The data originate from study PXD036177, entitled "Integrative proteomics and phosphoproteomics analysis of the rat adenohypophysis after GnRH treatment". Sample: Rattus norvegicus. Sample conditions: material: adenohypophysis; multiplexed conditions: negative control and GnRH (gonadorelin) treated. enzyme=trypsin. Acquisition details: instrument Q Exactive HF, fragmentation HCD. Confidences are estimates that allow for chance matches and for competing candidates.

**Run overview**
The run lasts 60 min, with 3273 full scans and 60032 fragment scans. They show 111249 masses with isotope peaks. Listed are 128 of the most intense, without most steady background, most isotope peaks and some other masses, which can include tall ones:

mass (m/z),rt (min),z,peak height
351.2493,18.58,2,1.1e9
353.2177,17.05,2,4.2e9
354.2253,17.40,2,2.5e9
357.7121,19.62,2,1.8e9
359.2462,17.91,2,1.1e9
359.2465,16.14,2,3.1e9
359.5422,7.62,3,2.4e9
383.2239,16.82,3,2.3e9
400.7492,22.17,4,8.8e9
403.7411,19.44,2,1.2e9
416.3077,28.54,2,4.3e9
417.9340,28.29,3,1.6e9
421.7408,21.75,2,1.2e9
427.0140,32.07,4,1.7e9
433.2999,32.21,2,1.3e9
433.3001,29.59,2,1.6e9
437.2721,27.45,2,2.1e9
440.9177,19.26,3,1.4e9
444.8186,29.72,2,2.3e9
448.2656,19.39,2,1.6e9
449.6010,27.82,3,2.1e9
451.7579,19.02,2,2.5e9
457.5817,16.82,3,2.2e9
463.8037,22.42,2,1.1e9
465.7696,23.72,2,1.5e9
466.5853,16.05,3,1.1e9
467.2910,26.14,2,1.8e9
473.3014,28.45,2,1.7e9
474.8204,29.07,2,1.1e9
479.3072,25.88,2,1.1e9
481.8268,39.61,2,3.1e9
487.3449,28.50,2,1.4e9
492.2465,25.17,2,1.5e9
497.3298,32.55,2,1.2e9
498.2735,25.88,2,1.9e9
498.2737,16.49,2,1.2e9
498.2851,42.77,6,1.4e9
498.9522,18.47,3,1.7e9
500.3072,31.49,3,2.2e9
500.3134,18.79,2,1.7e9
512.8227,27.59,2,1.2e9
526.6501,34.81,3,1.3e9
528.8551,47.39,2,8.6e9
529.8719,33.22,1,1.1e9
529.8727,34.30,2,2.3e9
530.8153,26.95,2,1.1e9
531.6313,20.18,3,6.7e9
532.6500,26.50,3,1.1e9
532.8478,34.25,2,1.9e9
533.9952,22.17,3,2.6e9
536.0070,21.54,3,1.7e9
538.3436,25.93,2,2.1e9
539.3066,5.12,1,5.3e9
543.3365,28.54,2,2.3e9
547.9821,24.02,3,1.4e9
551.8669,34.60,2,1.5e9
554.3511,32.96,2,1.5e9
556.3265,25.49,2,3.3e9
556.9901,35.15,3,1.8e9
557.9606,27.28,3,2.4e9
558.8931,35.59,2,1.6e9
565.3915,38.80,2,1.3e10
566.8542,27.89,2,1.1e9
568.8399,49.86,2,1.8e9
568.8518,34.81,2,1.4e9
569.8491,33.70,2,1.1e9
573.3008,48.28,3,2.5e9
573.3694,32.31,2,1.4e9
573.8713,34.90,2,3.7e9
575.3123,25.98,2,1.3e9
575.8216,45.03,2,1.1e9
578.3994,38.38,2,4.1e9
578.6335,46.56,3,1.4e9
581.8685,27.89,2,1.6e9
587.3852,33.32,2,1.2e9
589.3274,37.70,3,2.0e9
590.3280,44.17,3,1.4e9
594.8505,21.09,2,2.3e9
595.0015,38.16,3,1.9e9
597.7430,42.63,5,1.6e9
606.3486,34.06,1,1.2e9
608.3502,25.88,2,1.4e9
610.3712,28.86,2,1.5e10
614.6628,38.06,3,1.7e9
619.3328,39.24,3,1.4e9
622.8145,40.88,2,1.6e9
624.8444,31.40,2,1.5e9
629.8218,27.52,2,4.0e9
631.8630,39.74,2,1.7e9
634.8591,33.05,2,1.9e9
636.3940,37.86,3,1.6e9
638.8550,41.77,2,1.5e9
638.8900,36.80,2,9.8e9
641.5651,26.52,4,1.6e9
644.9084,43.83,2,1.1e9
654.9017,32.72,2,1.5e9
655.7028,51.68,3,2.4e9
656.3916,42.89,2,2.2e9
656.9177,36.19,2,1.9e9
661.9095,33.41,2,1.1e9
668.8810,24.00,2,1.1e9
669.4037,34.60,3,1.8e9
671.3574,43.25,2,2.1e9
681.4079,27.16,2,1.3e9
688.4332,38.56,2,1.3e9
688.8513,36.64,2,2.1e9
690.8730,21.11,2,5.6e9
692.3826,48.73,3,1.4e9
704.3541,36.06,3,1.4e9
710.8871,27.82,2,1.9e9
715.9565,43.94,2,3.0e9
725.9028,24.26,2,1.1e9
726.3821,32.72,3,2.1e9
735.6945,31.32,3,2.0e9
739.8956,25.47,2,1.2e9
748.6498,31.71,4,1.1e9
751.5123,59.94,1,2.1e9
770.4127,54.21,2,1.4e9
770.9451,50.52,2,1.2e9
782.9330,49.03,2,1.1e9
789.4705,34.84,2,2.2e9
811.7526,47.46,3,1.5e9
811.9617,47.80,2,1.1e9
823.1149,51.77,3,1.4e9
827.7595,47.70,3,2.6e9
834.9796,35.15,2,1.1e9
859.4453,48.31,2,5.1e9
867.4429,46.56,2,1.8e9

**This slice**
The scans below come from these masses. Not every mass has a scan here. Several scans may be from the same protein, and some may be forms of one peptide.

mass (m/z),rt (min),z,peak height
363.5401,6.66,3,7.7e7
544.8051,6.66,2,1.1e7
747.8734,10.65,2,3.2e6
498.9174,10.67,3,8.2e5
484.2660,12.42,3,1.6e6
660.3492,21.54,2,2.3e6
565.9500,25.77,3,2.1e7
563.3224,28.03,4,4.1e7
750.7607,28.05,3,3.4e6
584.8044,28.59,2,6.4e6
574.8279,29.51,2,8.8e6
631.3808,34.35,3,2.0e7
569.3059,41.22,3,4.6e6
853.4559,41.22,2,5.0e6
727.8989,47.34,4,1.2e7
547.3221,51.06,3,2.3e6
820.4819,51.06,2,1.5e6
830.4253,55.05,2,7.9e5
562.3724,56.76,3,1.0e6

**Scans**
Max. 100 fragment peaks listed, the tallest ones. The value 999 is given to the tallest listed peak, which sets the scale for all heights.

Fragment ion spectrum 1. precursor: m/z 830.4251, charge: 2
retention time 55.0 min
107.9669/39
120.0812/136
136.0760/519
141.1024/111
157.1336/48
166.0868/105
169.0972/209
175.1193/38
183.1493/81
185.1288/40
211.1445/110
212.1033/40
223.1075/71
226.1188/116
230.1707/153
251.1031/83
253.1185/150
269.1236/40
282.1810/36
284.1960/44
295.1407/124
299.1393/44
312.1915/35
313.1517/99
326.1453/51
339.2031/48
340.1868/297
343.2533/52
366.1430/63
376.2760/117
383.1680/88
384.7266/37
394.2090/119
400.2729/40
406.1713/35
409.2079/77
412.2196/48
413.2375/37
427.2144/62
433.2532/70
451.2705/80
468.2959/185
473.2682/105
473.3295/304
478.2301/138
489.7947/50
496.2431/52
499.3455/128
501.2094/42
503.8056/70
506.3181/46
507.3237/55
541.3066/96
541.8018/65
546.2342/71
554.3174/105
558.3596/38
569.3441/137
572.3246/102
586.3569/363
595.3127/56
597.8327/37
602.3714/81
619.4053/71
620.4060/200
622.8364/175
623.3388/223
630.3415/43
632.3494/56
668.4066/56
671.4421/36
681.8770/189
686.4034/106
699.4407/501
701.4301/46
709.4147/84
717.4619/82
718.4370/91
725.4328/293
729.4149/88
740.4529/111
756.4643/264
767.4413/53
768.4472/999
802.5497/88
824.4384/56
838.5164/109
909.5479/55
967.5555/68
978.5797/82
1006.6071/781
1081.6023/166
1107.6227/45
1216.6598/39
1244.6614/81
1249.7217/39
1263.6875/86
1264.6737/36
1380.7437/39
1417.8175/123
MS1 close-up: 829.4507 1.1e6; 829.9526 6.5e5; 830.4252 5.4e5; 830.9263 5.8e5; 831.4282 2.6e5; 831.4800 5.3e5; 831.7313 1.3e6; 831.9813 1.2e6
Best match: [TMT6plex]-GWLLGPNNYYSF
Posterior probability: 0.99
Next best: none found
Peaks accounted for:
120.0812  imm F
136.0760  imm Y
166.0868  y1
230.1707  tag ion
253.1185  y2
269.1236  GPN internal
284.1960  LLG internal
326.1453  PNN internal
383.1680  GPNN internal
473.2682  b2
558.3596  a3
586.3569  b3
671.4421  a4
699.4407  b4
756.4643  b5
967.5555  b7
1081.6023  b8
1244.6614  b9

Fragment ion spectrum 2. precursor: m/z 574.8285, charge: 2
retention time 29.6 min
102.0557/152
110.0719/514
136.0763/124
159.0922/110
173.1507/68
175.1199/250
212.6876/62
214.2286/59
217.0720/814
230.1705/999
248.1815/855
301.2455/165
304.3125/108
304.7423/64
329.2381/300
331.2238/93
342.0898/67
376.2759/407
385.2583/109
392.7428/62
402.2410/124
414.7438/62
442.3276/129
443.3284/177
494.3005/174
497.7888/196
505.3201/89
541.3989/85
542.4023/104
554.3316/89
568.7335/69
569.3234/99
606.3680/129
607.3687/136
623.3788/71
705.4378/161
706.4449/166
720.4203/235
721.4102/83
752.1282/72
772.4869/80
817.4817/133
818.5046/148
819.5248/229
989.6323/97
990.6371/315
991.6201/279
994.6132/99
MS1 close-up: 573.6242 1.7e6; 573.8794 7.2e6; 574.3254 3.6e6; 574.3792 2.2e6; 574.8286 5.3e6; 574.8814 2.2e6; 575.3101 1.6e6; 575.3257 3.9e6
Best match: unassigned

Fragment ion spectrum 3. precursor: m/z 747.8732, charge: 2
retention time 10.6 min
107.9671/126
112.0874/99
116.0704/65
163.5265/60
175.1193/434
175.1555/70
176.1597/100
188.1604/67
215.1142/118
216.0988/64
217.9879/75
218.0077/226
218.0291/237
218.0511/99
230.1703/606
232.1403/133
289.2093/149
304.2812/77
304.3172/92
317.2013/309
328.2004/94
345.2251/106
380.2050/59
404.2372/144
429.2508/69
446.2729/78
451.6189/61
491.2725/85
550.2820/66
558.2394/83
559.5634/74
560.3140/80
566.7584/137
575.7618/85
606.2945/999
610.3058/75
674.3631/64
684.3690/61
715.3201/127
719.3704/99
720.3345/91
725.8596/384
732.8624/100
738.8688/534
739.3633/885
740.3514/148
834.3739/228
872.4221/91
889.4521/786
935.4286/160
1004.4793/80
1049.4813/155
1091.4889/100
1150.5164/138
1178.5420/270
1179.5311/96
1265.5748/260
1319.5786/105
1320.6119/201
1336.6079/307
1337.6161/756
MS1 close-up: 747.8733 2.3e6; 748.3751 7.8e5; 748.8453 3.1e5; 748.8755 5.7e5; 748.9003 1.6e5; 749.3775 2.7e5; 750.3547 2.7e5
Best match: [TMT6plex]-SSSDNNTNTLGR
Posterior probability: 0.99
Next best: none found
Peaks accounted for:
112.0874  imm R-NH3
175.1193  y1
215.1142  y2-NH3
216.0988  NT internal
230.1703  tag ion
232.1403  y2
289.2093  a1
317.2013  b1
328.2004  y3-NH3
345.2251  y3
404.2372  b2
429.2508  y4-NH3
446.2729  y4
491.2725  b3
560.3140  y5
606.2945  b4
720.3345  b5
738.8688  precursor-H2O 2+
739.3633  precursor-NH3 2+
834.3739  b6
872.4221  y8-NH3
889.4521  y8
935.4286  b7
1004.4793  y9
1049.4813  b8
1150.5164  b9
1178.5420  y11
1320.6119  b11

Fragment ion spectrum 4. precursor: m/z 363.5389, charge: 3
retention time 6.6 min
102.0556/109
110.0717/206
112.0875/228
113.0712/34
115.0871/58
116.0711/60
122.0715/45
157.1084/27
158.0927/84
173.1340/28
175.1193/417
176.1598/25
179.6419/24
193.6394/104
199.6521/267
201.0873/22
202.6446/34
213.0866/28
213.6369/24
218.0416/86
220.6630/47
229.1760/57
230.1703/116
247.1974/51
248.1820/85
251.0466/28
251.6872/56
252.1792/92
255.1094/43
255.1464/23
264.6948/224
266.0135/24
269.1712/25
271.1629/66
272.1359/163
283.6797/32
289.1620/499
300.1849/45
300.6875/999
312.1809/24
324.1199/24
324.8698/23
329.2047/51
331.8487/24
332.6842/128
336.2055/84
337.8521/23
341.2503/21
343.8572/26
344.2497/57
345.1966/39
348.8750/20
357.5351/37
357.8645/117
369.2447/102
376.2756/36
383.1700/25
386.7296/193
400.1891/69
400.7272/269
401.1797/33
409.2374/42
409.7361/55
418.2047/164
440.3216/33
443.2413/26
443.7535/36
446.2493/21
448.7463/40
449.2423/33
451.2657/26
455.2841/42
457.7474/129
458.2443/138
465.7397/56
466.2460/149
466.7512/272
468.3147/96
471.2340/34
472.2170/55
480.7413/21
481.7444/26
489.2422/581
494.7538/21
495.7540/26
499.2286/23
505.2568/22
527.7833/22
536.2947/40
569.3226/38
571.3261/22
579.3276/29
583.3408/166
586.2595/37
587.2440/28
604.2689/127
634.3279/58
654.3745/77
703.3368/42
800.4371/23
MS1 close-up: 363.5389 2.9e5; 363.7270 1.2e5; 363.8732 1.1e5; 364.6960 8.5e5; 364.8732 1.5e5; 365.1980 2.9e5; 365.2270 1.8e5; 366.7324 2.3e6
Best match: [TMT6plex]-RVDAENR
Posterior probability: 0.99
Next best: none found
Peaks accounted for:
102.0556  imm E
112.0875  imm R-NH3
157.1084  y1-H2O
158.0927  y1-NH3
175.1193  y1
193.6394  b1 2+
201.0873  AE internal
230.1703  tag ion
272.1359  y2-NH3
289.1620  y2
300.6875  b3 2+
336.2055  b4 2+
357.5351  precursor-H2O 3+
357.8645  precursor-NH3 3+
400.7272  b5 2+
401.1797  y3-NH3
418.2047  y3
448.7463  b6-H2O 2+
457.7474  b6 2+
468.3147  b2-NH3
471.2340  y4-H2O
472.2170  y4-NH3
489.2422  y4
583.3408  b3-NH3
586.2595  y5-H2O
587.2440  y5-NH3
604.2689  y5
654.3745  b4-NH3
703.3368  y6

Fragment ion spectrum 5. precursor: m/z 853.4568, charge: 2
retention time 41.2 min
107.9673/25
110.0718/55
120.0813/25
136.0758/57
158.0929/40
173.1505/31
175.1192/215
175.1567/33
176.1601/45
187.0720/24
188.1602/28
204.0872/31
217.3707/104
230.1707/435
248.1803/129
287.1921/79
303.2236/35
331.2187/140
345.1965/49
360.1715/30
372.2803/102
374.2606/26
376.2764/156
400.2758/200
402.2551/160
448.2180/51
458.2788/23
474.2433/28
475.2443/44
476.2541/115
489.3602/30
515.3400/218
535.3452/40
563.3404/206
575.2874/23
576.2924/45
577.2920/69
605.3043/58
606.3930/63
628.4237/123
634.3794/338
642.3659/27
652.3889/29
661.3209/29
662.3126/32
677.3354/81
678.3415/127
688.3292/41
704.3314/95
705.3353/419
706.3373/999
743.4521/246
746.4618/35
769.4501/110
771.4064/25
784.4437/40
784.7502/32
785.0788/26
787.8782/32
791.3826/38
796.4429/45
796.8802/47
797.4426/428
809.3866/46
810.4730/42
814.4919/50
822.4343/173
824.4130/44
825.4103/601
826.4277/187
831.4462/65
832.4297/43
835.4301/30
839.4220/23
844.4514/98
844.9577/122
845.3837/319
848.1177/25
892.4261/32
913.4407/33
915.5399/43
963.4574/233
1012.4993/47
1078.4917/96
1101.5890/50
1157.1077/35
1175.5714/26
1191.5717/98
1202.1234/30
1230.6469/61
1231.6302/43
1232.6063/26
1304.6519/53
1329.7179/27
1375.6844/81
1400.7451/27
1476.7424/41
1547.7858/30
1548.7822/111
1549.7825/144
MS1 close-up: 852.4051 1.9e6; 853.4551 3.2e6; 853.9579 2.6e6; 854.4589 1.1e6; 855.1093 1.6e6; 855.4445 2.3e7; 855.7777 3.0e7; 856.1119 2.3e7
Best match: [TMT6plex]-TALIN[Deamidated]ATGEEVAMR
Posterior probability: 0.99
Next best: none found
Peaks accounted for:
158.0929  y1-NH3
175.1192  y1
230.1707  tag ion
303.2236  a1
331.2187  b1
360.1715  y3-NH3
374.2606  a2
402.2551  b2
515.3400  b3
605.3043  y5
628.4237  b4
743.4521  b5
791.3826  y7
814.4919  b6
844.4514  precursor-H2O 2+
844.9577  precursor-H2O 2+ 13C
892.4261  y8
915.5399  b7
963.4574  y9
1078.4917  y10
1101.5890  b9
1191.5717  y11
1230.6469  b10
1304.6519  y12
1329.7179  b11
1375.6844  y13
1400.7451  b12

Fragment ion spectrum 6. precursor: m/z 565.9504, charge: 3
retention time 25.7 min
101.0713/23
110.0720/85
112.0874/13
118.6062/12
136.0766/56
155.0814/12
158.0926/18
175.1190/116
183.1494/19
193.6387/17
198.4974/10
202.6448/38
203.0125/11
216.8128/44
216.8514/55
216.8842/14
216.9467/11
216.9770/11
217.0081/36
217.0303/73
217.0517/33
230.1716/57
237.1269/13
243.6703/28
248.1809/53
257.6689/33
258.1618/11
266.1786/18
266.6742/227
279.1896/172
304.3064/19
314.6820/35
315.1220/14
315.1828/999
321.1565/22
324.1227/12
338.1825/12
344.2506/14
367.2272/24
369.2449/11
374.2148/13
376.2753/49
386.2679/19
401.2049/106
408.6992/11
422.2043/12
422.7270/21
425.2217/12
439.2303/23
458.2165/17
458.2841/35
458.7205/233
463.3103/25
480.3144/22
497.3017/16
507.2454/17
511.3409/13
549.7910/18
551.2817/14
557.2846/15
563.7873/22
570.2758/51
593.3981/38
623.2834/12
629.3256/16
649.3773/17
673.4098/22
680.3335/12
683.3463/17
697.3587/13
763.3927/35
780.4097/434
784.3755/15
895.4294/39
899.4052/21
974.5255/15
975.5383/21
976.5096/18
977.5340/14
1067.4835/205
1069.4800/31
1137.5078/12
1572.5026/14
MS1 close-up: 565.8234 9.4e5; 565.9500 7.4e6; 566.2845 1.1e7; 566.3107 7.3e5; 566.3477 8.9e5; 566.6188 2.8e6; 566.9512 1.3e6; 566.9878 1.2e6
Best match: [TMT6plex]-RQN[Deamidated]GDDPLMTYR
Posterior probability: 0.99
Next best: none found
Peaks accounted for:
101.0713  imm Q
112.0874  imm R-NH3
136.0766  imm Y
158.0926  y1-NH3
175.1190  y1
193.6387  b1 2+
230.1716  tag ion
257.6689  b2 2+
315.1828  b3 2+
321.1565  y2-NH3
338.1825  y2
386.2679  b1
401.2049  b5 2+
422.2043  y3-NH3
439.2303  y3
458.7205  b6 2+
497.3017  b2-NH3
507.2454  b7 2+
563.7873  b8 2+
570.2758  y4
683.3463  y5
780.4097  y6
784.3755  b5-NH3
895.4294  y7
899.4052  b6-NH3
1067.4835  y9

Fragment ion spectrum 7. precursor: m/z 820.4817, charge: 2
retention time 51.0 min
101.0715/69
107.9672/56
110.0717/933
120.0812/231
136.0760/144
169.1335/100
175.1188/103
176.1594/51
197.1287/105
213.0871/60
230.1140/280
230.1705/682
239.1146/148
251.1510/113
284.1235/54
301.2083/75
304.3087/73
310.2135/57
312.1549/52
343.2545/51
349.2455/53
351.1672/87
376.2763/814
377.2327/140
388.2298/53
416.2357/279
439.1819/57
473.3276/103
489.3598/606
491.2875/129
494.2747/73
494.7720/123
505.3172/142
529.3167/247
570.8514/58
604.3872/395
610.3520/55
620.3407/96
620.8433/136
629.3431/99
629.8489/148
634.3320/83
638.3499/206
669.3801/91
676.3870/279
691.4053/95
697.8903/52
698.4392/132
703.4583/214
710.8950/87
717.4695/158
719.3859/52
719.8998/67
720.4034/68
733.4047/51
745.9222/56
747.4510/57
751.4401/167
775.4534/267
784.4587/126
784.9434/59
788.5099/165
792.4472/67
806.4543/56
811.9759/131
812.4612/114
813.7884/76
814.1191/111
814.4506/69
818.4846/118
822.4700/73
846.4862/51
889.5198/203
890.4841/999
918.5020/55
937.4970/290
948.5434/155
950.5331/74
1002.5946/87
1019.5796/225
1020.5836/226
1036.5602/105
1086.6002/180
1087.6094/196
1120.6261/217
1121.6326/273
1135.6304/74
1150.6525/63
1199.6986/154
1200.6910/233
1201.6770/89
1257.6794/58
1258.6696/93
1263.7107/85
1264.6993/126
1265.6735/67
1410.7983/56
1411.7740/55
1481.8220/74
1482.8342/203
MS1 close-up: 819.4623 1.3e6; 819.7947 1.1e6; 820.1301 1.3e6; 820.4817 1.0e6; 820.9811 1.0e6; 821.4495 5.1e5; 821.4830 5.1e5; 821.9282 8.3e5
Best match: [TMT6plex]-FNFIADVVEK[TMT6plex]
Posterior probability: 0.99
Next best: none found
Peaks accounted for:
120.0812  imm F
230.1705  tag ion
349.2455  a1
376.2763  y1
377.2327  b1
491.2875  b2
505.3172  y2
604.3872  y3
610.3520  a3
620.3407  b3-H2O
638.3499  b3
703.4583  y4
751.4401  b4
811.9759  precursor-NH3 2+
818.4846  y5
822.4700  b5
889.5198  y6
937.4970  b6
1002.5946  y7
1036.5602  b7
1135.6304  b8
1263.7107  y9
1264.6993  b9
Likely co-fragmented peptide: [TMT6plex]-ADIFVDPVLHTAC[Carbamidomethyl]ALDIK[TMT6plex] (3+), giving b2 416.2357, y2 489.3598, b3 529.3167, b4 676.3870, y4 717.4695, b5 775.4534, y5 788.5099, b6 890.4841, y6 948.5434, y7 1019.5796, b8 1086.6002, y8 1120.6261, y9 1257.6794

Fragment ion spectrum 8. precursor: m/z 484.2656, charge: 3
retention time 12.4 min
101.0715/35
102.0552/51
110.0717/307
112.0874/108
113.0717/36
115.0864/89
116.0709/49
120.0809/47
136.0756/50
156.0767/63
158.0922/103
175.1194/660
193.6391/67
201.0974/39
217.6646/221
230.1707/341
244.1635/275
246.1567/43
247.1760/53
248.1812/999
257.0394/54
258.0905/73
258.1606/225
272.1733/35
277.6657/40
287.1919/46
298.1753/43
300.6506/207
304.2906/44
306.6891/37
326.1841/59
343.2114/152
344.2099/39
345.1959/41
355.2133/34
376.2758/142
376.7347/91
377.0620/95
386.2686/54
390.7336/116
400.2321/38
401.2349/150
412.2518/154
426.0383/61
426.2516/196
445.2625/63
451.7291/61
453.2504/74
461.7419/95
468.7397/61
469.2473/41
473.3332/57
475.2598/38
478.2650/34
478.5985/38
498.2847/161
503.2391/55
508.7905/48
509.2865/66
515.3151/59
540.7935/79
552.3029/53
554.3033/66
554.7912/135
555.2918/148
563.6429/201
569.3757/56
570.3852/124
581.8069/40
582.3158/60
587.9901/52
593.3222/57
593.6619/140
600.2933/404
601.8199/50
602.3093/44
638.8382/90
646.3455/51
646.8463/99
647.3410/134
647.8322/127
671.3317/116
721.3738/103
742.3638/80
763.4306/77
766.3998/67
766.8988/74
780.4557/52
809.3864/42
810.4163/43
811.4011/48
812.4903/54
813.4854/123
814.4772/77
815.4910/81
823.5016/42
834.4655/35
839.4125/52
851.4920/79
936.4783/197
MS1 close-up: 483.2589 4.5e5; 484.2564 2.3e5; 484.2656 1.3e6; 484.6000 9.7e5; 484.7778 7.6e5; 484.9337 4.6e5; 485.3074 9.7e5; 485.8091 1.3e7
Best match: [TMT6plex]-REPPAAPC[Carbamidomethyl]PAR
Posterior probability: 0.99
Next best: none found
Peaks accounted for:
102.0552  imm E
112.0874  imm R-NH3
158.0922  y1-NH3
175.1194  y1
193.6391  b1 2+
230.1707  tag ion
246.1567  y2
258.1606  b2 2+
298.1753  b3-NH3 2+
300.6506  y5 2+
306.6891  b3 2+
326.1841  y3-NH3
343.2114  y3
355.2133  b4 2+
386.2686  b1
390.7336  b5 2+
426.2516  b6 2+
468.7397  y9 2+
478.2650  precursor-H2O 3+
478.5985  precursor-H2O 3+ 13C
498.2847  b2-NH3
503.2391  y4
515.3151  b2
554.7912  b8 2+
555.2918  b8 2+ 13C
600.2933  y5
638.8382  b10 2+
671.3317  y6
742.3638  y7
763.4306  b5-NH3
780.4557  b5
823.5016  a6
834.4655  b6-NH3
839.4125  y8
851.4920  b6
936.4783  y9

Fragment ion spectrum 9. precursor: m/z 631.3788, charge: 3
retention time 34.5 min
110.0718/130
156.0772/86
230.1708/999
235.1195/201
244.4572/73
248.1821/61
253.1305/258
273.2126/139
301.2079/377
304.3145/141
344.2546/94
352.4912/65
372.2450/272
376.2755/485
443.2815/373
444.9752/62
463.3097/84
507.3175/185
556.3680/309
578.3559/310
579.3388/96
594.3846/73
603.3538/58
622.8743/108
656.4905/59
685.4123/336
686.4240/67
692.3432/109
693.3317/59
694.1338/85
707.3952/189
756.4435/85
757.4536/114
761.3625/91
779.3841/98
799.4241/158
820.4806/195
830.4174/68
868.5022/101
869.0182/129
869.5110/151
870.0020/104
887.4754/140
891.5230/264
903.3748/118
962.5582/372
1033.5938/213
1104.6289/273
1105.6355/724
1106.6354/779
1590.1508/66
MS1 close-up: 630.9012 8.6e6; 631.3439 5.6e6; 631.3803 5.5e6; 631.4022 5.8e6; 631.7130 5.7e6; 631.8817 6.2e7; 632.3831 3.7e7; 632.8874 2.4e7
Best match: unknown

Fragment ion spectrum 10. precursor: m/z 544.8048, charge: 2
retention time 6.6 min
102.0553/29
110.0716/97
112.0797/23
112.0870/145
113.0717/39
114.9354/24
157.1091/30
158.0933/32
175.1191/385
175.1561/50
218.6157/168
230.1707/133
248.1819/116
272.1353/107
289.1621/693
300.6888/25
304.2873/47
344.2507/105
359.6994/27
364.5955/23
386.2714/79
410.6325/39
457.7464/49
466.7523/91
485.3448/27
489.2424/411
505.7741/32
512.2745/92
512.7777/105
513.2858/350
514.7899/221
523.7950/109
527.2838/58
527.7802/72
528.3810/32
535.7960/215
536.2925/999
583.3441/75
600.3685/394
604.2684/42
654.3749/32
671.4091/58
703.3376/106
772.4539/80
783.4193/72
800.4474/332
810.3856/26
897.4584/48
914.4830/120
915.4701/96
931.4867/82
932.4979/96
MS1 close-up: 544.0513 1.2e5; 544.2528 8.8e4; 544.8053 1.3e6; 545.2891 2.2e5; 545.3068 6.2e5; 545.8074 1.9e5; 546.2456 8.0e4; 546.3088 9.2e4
Same neutral mass as scan 4, at another charge and at about the same time. Recurring here: scan 4's b6 2+, y1, y2, y4, y5 and y6.
Best match: [TMT6plex]-RVDAENR
Posterior probability: 0.99
Next best: none found
Peaks accounted for:
102.0553  imm E
112.0870  imm R-NH3
157.1091  y1-H2O
158.0933  y1-NH3
175.1191  y1
230.1707  tag ion
272.1353  y2-NH3
289.1621  y2
386.2714  b1
457.7464  b6 2+
485.3448  b2
489.2424  y4
535.7960  precursor-H2O 2+
536.2925  precursor-NH3 2+
583.3441  b3-NH3
600.3685  b3
604.2684  y5
654.3749  b4-NH3
671.4091  b4
703.3376  y6
772.4539  a5
783.4193  b5-NH3
800.4474  b5
897.4584  b6-NH3
914.4830  b6

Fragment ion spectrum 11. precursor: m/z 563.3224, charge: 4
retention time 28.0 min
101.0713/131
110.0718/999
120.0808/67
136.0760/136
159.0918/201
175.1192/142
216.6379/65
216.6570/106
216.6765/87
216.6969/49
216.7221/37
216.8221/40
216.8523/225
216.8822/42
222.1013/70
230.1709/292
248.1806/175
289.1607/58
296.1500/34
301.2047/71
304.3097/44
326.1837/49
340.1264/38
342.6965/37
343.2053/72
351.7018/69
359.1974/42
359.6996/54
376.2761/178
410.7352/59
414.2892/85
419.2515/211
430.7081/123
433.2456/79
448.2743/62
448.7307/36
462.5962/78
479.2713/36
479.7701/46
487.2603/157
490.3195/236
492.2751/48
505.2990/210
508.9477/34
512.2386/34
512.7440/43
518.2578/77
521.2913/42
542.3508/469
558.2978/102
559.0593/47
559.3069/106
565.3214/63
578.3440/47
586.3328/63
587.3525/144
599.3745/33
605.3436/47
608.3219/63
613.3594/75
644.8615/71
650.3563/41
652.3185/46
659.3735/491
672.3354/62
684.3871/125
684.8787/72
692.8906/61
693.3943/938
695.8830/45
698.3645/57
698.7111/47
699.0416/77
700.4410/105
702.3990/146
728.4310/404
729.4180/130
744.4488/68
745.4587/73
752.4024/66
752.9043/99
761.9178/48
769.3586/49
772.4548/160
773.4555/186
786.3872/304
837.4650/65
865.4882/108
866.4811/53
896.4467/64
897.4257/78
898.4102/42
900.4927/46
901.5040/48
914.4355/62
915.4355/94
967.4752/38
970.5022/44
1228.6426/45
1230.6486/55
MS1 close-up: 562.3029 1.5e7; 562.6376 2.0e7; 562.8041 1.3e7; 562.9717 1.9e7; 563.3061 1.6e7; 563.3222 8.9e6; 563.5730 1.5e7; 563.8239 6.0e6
Best match: [TMT6plex]-ALQWHPDK[TMT6plex]NPDNK[TMT6plex]
Posterior probability: 0.99
Next best: none found
Peaks accounted for:
101.0713  imm Q
110.0718  imm H
159.0918  imm W
230.1709  tag ion
301.2047  b1
342.6965  y4-H2O 2+
351.7018  y4 2+
376.2761  y1
414.2892  b2
433.2456  b5 2+
462.5962  y8 3+
490.3195  y2
542.3508  b3
559.0593  precursor-NH3 4+
559.3069  precursor-NH3 4+ 13C
578.3440  y6-H2O 2+
587.3525  y6 2+
605.3436  y3
644.8615  y7 2+
684.3871  y4-H2O
684.8787  y8-NH3 2+
693.3943  y8 2+
702.3990  y4
728.4310  b4
752.9043  y9-H2O 2+
761.9178  y9 2+
865.4882  b5
Likely co-fragmented peptide: [TMT6plex]-AFGPGLQGGNAGSPAR (3+), giving y1 175.1192, y3 343.2053, b2 448.2743, y5 487.2603, b3 505.2990, y6 558.2978, b5 659.3735, b6 772.4548, y9 786.3872, y10 914.4355

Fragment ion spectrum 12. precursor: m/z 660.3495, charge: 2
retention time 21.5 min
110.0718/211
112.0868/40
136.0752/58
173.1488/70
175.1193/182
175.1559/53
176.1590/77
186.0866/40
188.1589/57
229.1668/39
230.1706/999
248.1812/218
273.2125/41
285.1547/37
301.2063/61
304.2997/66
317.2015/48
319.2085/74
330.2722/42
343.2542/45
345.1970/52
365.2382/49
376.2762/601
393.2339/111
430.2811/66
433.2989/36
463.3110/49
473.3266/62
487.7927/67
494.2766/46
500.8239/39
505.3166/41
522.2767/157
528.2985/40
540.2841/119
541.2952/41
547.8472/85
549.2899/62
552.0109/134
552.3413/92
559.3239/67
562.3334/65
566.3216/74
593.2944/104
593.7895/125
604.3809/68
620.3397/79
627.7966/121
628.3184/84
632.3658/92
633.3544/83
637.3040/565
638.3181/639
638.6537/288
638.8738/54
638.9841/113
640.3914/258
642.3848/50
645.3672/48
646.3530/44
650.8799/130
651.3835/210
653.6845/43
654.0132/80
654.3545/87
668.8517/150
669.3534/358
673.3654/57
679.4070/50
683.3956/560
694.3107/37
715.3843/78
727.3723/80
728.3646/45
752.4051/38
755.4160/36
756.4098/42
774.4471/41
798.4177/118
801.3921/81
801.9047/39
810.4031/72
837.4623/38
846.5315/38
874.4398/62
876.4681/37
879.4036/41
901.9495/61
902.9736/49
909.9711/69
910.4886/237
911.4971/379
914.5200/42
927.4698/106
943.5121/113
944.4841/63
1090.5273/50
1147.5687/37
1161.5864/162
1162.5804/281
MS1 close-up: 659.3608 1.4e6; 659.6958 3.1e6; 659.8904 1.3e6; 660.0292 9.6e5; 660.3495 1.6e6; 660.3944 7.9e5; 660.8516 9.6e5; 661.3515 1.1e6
Best match: [TMT6plex]-YEN[Deamidated]GYSK[TMT6plex]
Posterior probability: 0.99
Next best: none found
Peaks accounted for:
136.0752  imm Y
230.1706  tag ion
365.2382  a1
376.2762  y1
393.2339  b1
463.3110  y2
494.2766  a2
522.2767  b2
637.3040  b3
683.3956  y4
694.3107  b4
798.4177  y5
927.4698  y6

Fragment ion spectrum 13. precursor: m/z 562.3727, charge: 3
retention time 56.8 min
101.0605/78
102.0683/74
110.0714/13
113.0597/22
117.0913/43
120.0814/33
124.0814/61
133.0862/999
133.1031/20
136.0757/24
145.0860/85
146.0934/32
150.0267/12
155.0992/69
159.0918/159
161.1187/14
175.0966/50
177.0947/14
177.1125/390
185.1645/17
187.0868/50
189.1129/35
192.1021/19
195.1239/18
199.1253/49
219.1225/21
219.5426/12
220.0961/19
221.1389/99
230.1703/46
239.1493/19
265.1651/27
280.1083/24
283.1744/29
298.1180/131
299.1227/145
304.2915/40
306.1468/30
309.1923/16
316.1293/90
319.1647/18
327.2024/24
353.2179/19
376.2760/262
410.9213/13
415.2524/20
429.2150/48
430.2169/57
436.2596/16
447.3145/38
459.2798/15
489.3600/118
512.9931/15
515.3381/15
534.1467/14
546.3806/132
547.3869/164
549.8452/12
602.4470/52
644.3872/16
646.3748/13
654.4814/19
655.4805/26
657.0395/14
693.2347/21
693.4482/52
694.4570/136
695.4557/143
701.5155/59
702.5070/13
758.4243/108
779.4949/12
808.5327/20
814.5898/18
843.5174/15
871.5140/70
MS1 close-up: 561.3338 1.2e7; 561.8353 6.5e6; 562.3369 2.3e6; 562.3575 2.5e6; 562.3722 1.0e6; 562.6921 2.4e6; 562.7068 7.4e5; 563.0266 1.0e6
Best match: [TMT6plex]-TALENLIVLLK[TMT6plex]
Posterior probability: 0.90
Next best: none found
Peaks accounted for:
230.1703  tag ion
376.2760  y1
489.3600  y2
515.3381  b3
602.4470  y3
644.3872  b4
701.5155  y4
758.4243  b5
814.5898  y5
843.5174  a6
871.5140  b6

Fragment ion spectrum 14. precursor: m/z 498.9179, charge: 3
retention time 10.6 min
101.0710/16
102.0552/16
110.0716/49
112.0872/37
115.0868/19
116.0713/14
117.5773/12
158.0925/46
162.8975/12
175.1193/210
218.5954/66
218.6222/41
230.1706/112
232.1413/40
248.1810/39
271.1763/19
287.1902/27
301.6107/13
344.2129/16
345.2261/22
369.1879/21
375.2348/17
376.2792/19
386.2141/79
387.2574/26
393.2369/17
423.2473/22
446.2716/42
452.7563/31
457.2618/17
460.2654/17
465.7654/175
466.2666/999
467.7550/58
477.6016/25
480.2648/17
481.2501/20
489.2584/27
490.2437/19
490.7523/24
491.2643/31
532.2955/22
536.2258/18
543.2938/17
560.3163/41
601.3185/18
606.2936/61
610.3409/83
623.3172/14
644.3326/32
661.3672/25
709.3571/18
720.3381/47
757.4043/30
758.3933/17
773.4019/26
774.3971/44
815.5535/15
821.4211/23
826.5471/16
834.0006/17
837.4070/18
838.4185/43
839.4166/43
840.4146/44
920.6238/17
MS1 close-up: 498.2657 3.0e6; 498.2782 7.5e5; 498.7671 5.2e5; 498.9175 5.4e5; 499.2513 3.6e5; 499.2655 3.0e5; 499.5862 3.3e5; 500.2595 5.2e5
Same neutral mass as scan 3, at another charge and at about the same time. Recurring here: that scan's b3, b4, b5, y1, y2, y3, y4 and y5.
Best match: [TMT6plex]-SSSDNNTNTLGR
Posterior probability: 0.99
Next best: none found
Peaks accounted for:
112.0872  imm R-NH3
158.0925  y1-NH3
175.1193  y1
230.1706  tag ion
232.1413  y2
345.2261  y3
446.2716  y4
491.2643  b3
543.2938  y5-NH3
560.3163  y5
606.2936  b4
644.3326  y6-NH3
661.3672  y6
720.3381  b5
757.4043  y7-H2O

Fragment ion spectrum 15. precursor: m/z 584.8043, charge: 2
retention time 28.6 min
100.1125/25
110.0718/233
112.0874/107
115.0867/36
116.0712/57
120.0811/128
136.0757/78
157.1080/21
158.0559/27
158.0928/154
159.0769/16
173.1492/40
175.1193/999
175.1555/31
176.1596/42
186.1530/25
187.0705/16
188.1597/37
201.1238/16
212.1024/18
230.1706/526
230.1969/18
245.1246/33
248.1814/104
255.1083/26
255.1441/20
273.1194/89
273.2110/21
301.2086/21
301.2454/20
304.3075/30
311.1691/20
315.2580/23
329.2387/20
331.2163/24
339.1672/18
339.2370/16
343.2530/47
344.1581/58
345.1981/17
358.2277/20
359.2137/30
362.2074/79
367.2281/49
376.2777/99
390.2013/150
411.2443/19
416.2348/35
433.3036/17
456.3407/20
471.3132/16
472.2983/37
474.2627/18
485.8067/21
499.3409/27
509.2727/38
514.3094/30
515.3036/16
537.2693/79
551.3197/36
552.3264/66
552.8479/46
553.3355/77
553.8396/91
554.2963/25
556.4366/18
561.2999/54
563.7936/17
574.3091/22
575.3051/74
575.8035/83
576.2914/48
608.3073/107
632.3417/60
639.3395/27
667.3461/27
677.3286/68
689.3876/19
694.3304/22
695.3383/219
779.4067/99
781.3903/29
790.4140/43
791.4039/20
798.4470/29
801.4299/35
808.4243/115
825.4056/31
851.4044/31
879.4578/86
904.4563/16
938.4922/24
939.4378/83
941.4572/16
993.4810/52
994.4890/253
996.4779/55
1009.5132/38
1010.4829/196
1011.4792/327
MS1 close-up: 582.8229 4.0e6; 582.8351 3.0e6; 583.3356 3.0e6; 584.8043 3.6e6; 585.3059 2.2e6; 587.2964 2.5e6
Best match: [TMT6plex]-C[Carbamidomethyl]FASLADR
Posterior probability: 0.99
Next best: none found
Peaks accounted for:
112.0874  imm R-NH3
120.0811  imm F
157.1080  y1-H2O
158.0928  y1-NH3
159.0769  AS internal
175.1193  y1
187.0705  AD internal
201.1238  SL internal
230.1706  tag ion
273.1194  y2-NH3
344.1581  y3-NH3
362.2074  a1
390.2013  b1
474.2627  y4
509.2727  a2
537.2693  b2
561.2999  y5
575.8035  precursor-H2O 2+
576.2914  precursor-NH3 2+
608.3073  b3
632.3417  y6
667.3461  a4
677.3286  b4-H2O
695.3383  b4
779.4067  y7
790.4140  b5-H2O
808.4243  b5
879.4578  b6
994.4890  b7

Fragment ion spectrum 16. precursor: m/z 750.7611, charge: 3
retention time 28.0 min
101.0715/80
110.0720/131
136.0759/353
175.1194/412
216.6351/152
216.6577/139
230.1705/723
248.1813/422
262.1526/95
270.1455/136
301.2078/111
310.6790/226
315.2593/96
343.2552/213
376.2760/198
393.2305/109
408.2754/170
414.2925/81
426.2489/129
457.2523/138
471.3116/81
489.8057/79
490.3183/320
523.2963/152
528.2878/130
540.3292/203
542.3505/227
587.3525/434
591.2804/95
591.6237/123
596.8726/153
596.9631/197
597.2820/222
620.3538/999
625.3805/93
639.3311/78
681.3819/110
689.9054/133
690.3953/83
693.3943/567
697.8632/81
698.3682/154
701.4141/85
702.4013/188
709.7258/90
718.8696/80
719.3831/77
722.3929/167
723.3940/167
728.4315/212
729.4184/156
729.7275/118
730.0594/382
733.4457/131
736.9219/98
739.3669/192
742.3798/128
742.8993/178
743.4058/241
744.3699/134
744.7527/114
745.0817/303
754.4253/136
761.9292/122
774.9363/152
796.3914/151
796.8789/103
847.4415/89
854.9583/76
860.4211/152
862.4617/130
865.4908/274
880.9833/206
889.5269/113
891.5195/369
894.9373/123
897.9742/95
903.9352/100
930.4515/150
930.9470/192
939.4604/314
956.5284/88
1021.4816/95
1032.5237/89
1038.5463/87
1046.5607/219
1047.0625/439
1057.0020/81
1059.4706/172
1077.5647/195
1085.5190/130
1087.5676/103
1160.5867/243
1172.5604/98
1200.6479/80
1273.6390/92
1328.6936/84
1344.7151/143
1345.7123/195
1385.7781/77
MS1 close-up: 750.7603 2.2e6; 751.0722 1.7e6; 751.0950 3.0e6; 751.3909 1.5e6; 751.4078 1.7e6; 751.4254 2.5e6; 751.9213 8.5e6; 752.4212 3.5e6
Same neutral mass as scan 11, in a different charge state and at about the same time. Shared peaks include that scan's b4, b5, y1, y2, y4, y6 2+, y8 2+ and y9 2+.
Best match: [TMT6plex]-ALQWHPDK[TMT6plex]NPDNK[TMT6plex]
Posterior probability: 0.99
Next best: none found
Peaks accounted for:
101.0715  imm Q
110.0720  imm H
230.1705  tag ion
301.2078  b1
376.2760  y1
414.2925  b2
490.3183  y2
542.3505  b3
587.3525  y6 2+
693.3943  y8 2+
702.4013  y4
728.4315  b4
744.7527  precursor-H2O 3+
745.0817  precursor-NH3 3+
761.9292  y9 2+
774.9363  b9 2+
854.9583  y10 2+
865.4908  b5
880.9833  b11 2+
1077.5647  b7
1385.7781  y8

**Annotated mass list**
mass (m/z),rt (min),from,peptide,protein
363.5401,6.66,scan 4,[TMT6plex]-RVDAENR,Lmna
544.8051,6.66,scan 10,[TMT6plex]-RVDAENR,Lmna
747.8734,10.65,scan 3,[TMT6plex]-SSSDNNTNTLGR,Hectd1
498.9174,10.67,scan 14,[TMT6plex]-SSSDNNTNTLGR,Hectd1
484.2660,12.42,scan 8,[TMT6plex]-REPPAAPC[Carbamidomethyl]PAR,Htra3
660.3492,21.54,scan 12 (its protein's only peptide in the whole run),[TMT6plex]-YEN[Deamidated]GYSK[TMT6plex],Herc6 (rests on one peptide)
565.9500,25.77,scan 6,[TMT6plex]-RQN[Deamidated]GDDPLMTYR,Lmna
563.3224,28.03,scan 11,[TMT6plex]-ALQWHPDK[TMT6plex]NPDNK[TMT6plex],Dnajb2
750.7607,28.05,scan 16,[TMT6plex]-ALQWHPDK[TMT6plex]NPDNK[TMT6plex],Dnajb2
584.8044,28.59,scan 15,[TMT6plex]-C[Carbamidomethyl]FASLADR,Hectd1
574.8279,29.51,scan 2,not assigned,-
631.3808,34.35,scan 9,not assigned,-
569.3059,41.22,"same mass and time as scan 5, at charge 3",[TMT6plex]-TALIN[Deamidated]ATGEEVAMR,Lmna
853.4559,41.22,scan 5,[TMT6plex]-TALIN[Deamidated]ATGEEVAMR,Lmna
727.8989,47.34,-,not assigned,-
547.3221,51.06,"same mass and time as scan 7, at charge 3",[TMT6plex]-FNFIADVVEK[TMT6plex],Htra3
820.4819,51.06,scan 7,[TMT6plex]-FNFIADVVEK[TMT6plex],Htra3
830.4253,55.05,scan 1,[TMT6plex]-GWLLGPNNYYSF,Psmd8
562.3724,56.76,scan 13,[TMT6plex]-TALENLIVLLK[TMT6plex],Hectd1

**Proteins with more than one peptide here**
- Scans 3, 13, 14 and 15: 3 peptides of E3 ubiquitin-protein ligase (Hectd1, D3ZLS5). These scans cover residues 209-216, 891-901 and 1569-1580 of its 2610 residues.
- Scans 4, 5, 6 and 10: 3 peptides of Prelamin-A/C (Lmna, P48679). These scans cover residues 190-196, 471-482 and 528-541 of its 665 residues.
- Scans 7 and 8: 2 peptides of Serine protease HTRA3 (Htra3, D3ZA76). These scans cover residues 24-34 and 146-155 of its 459 residues.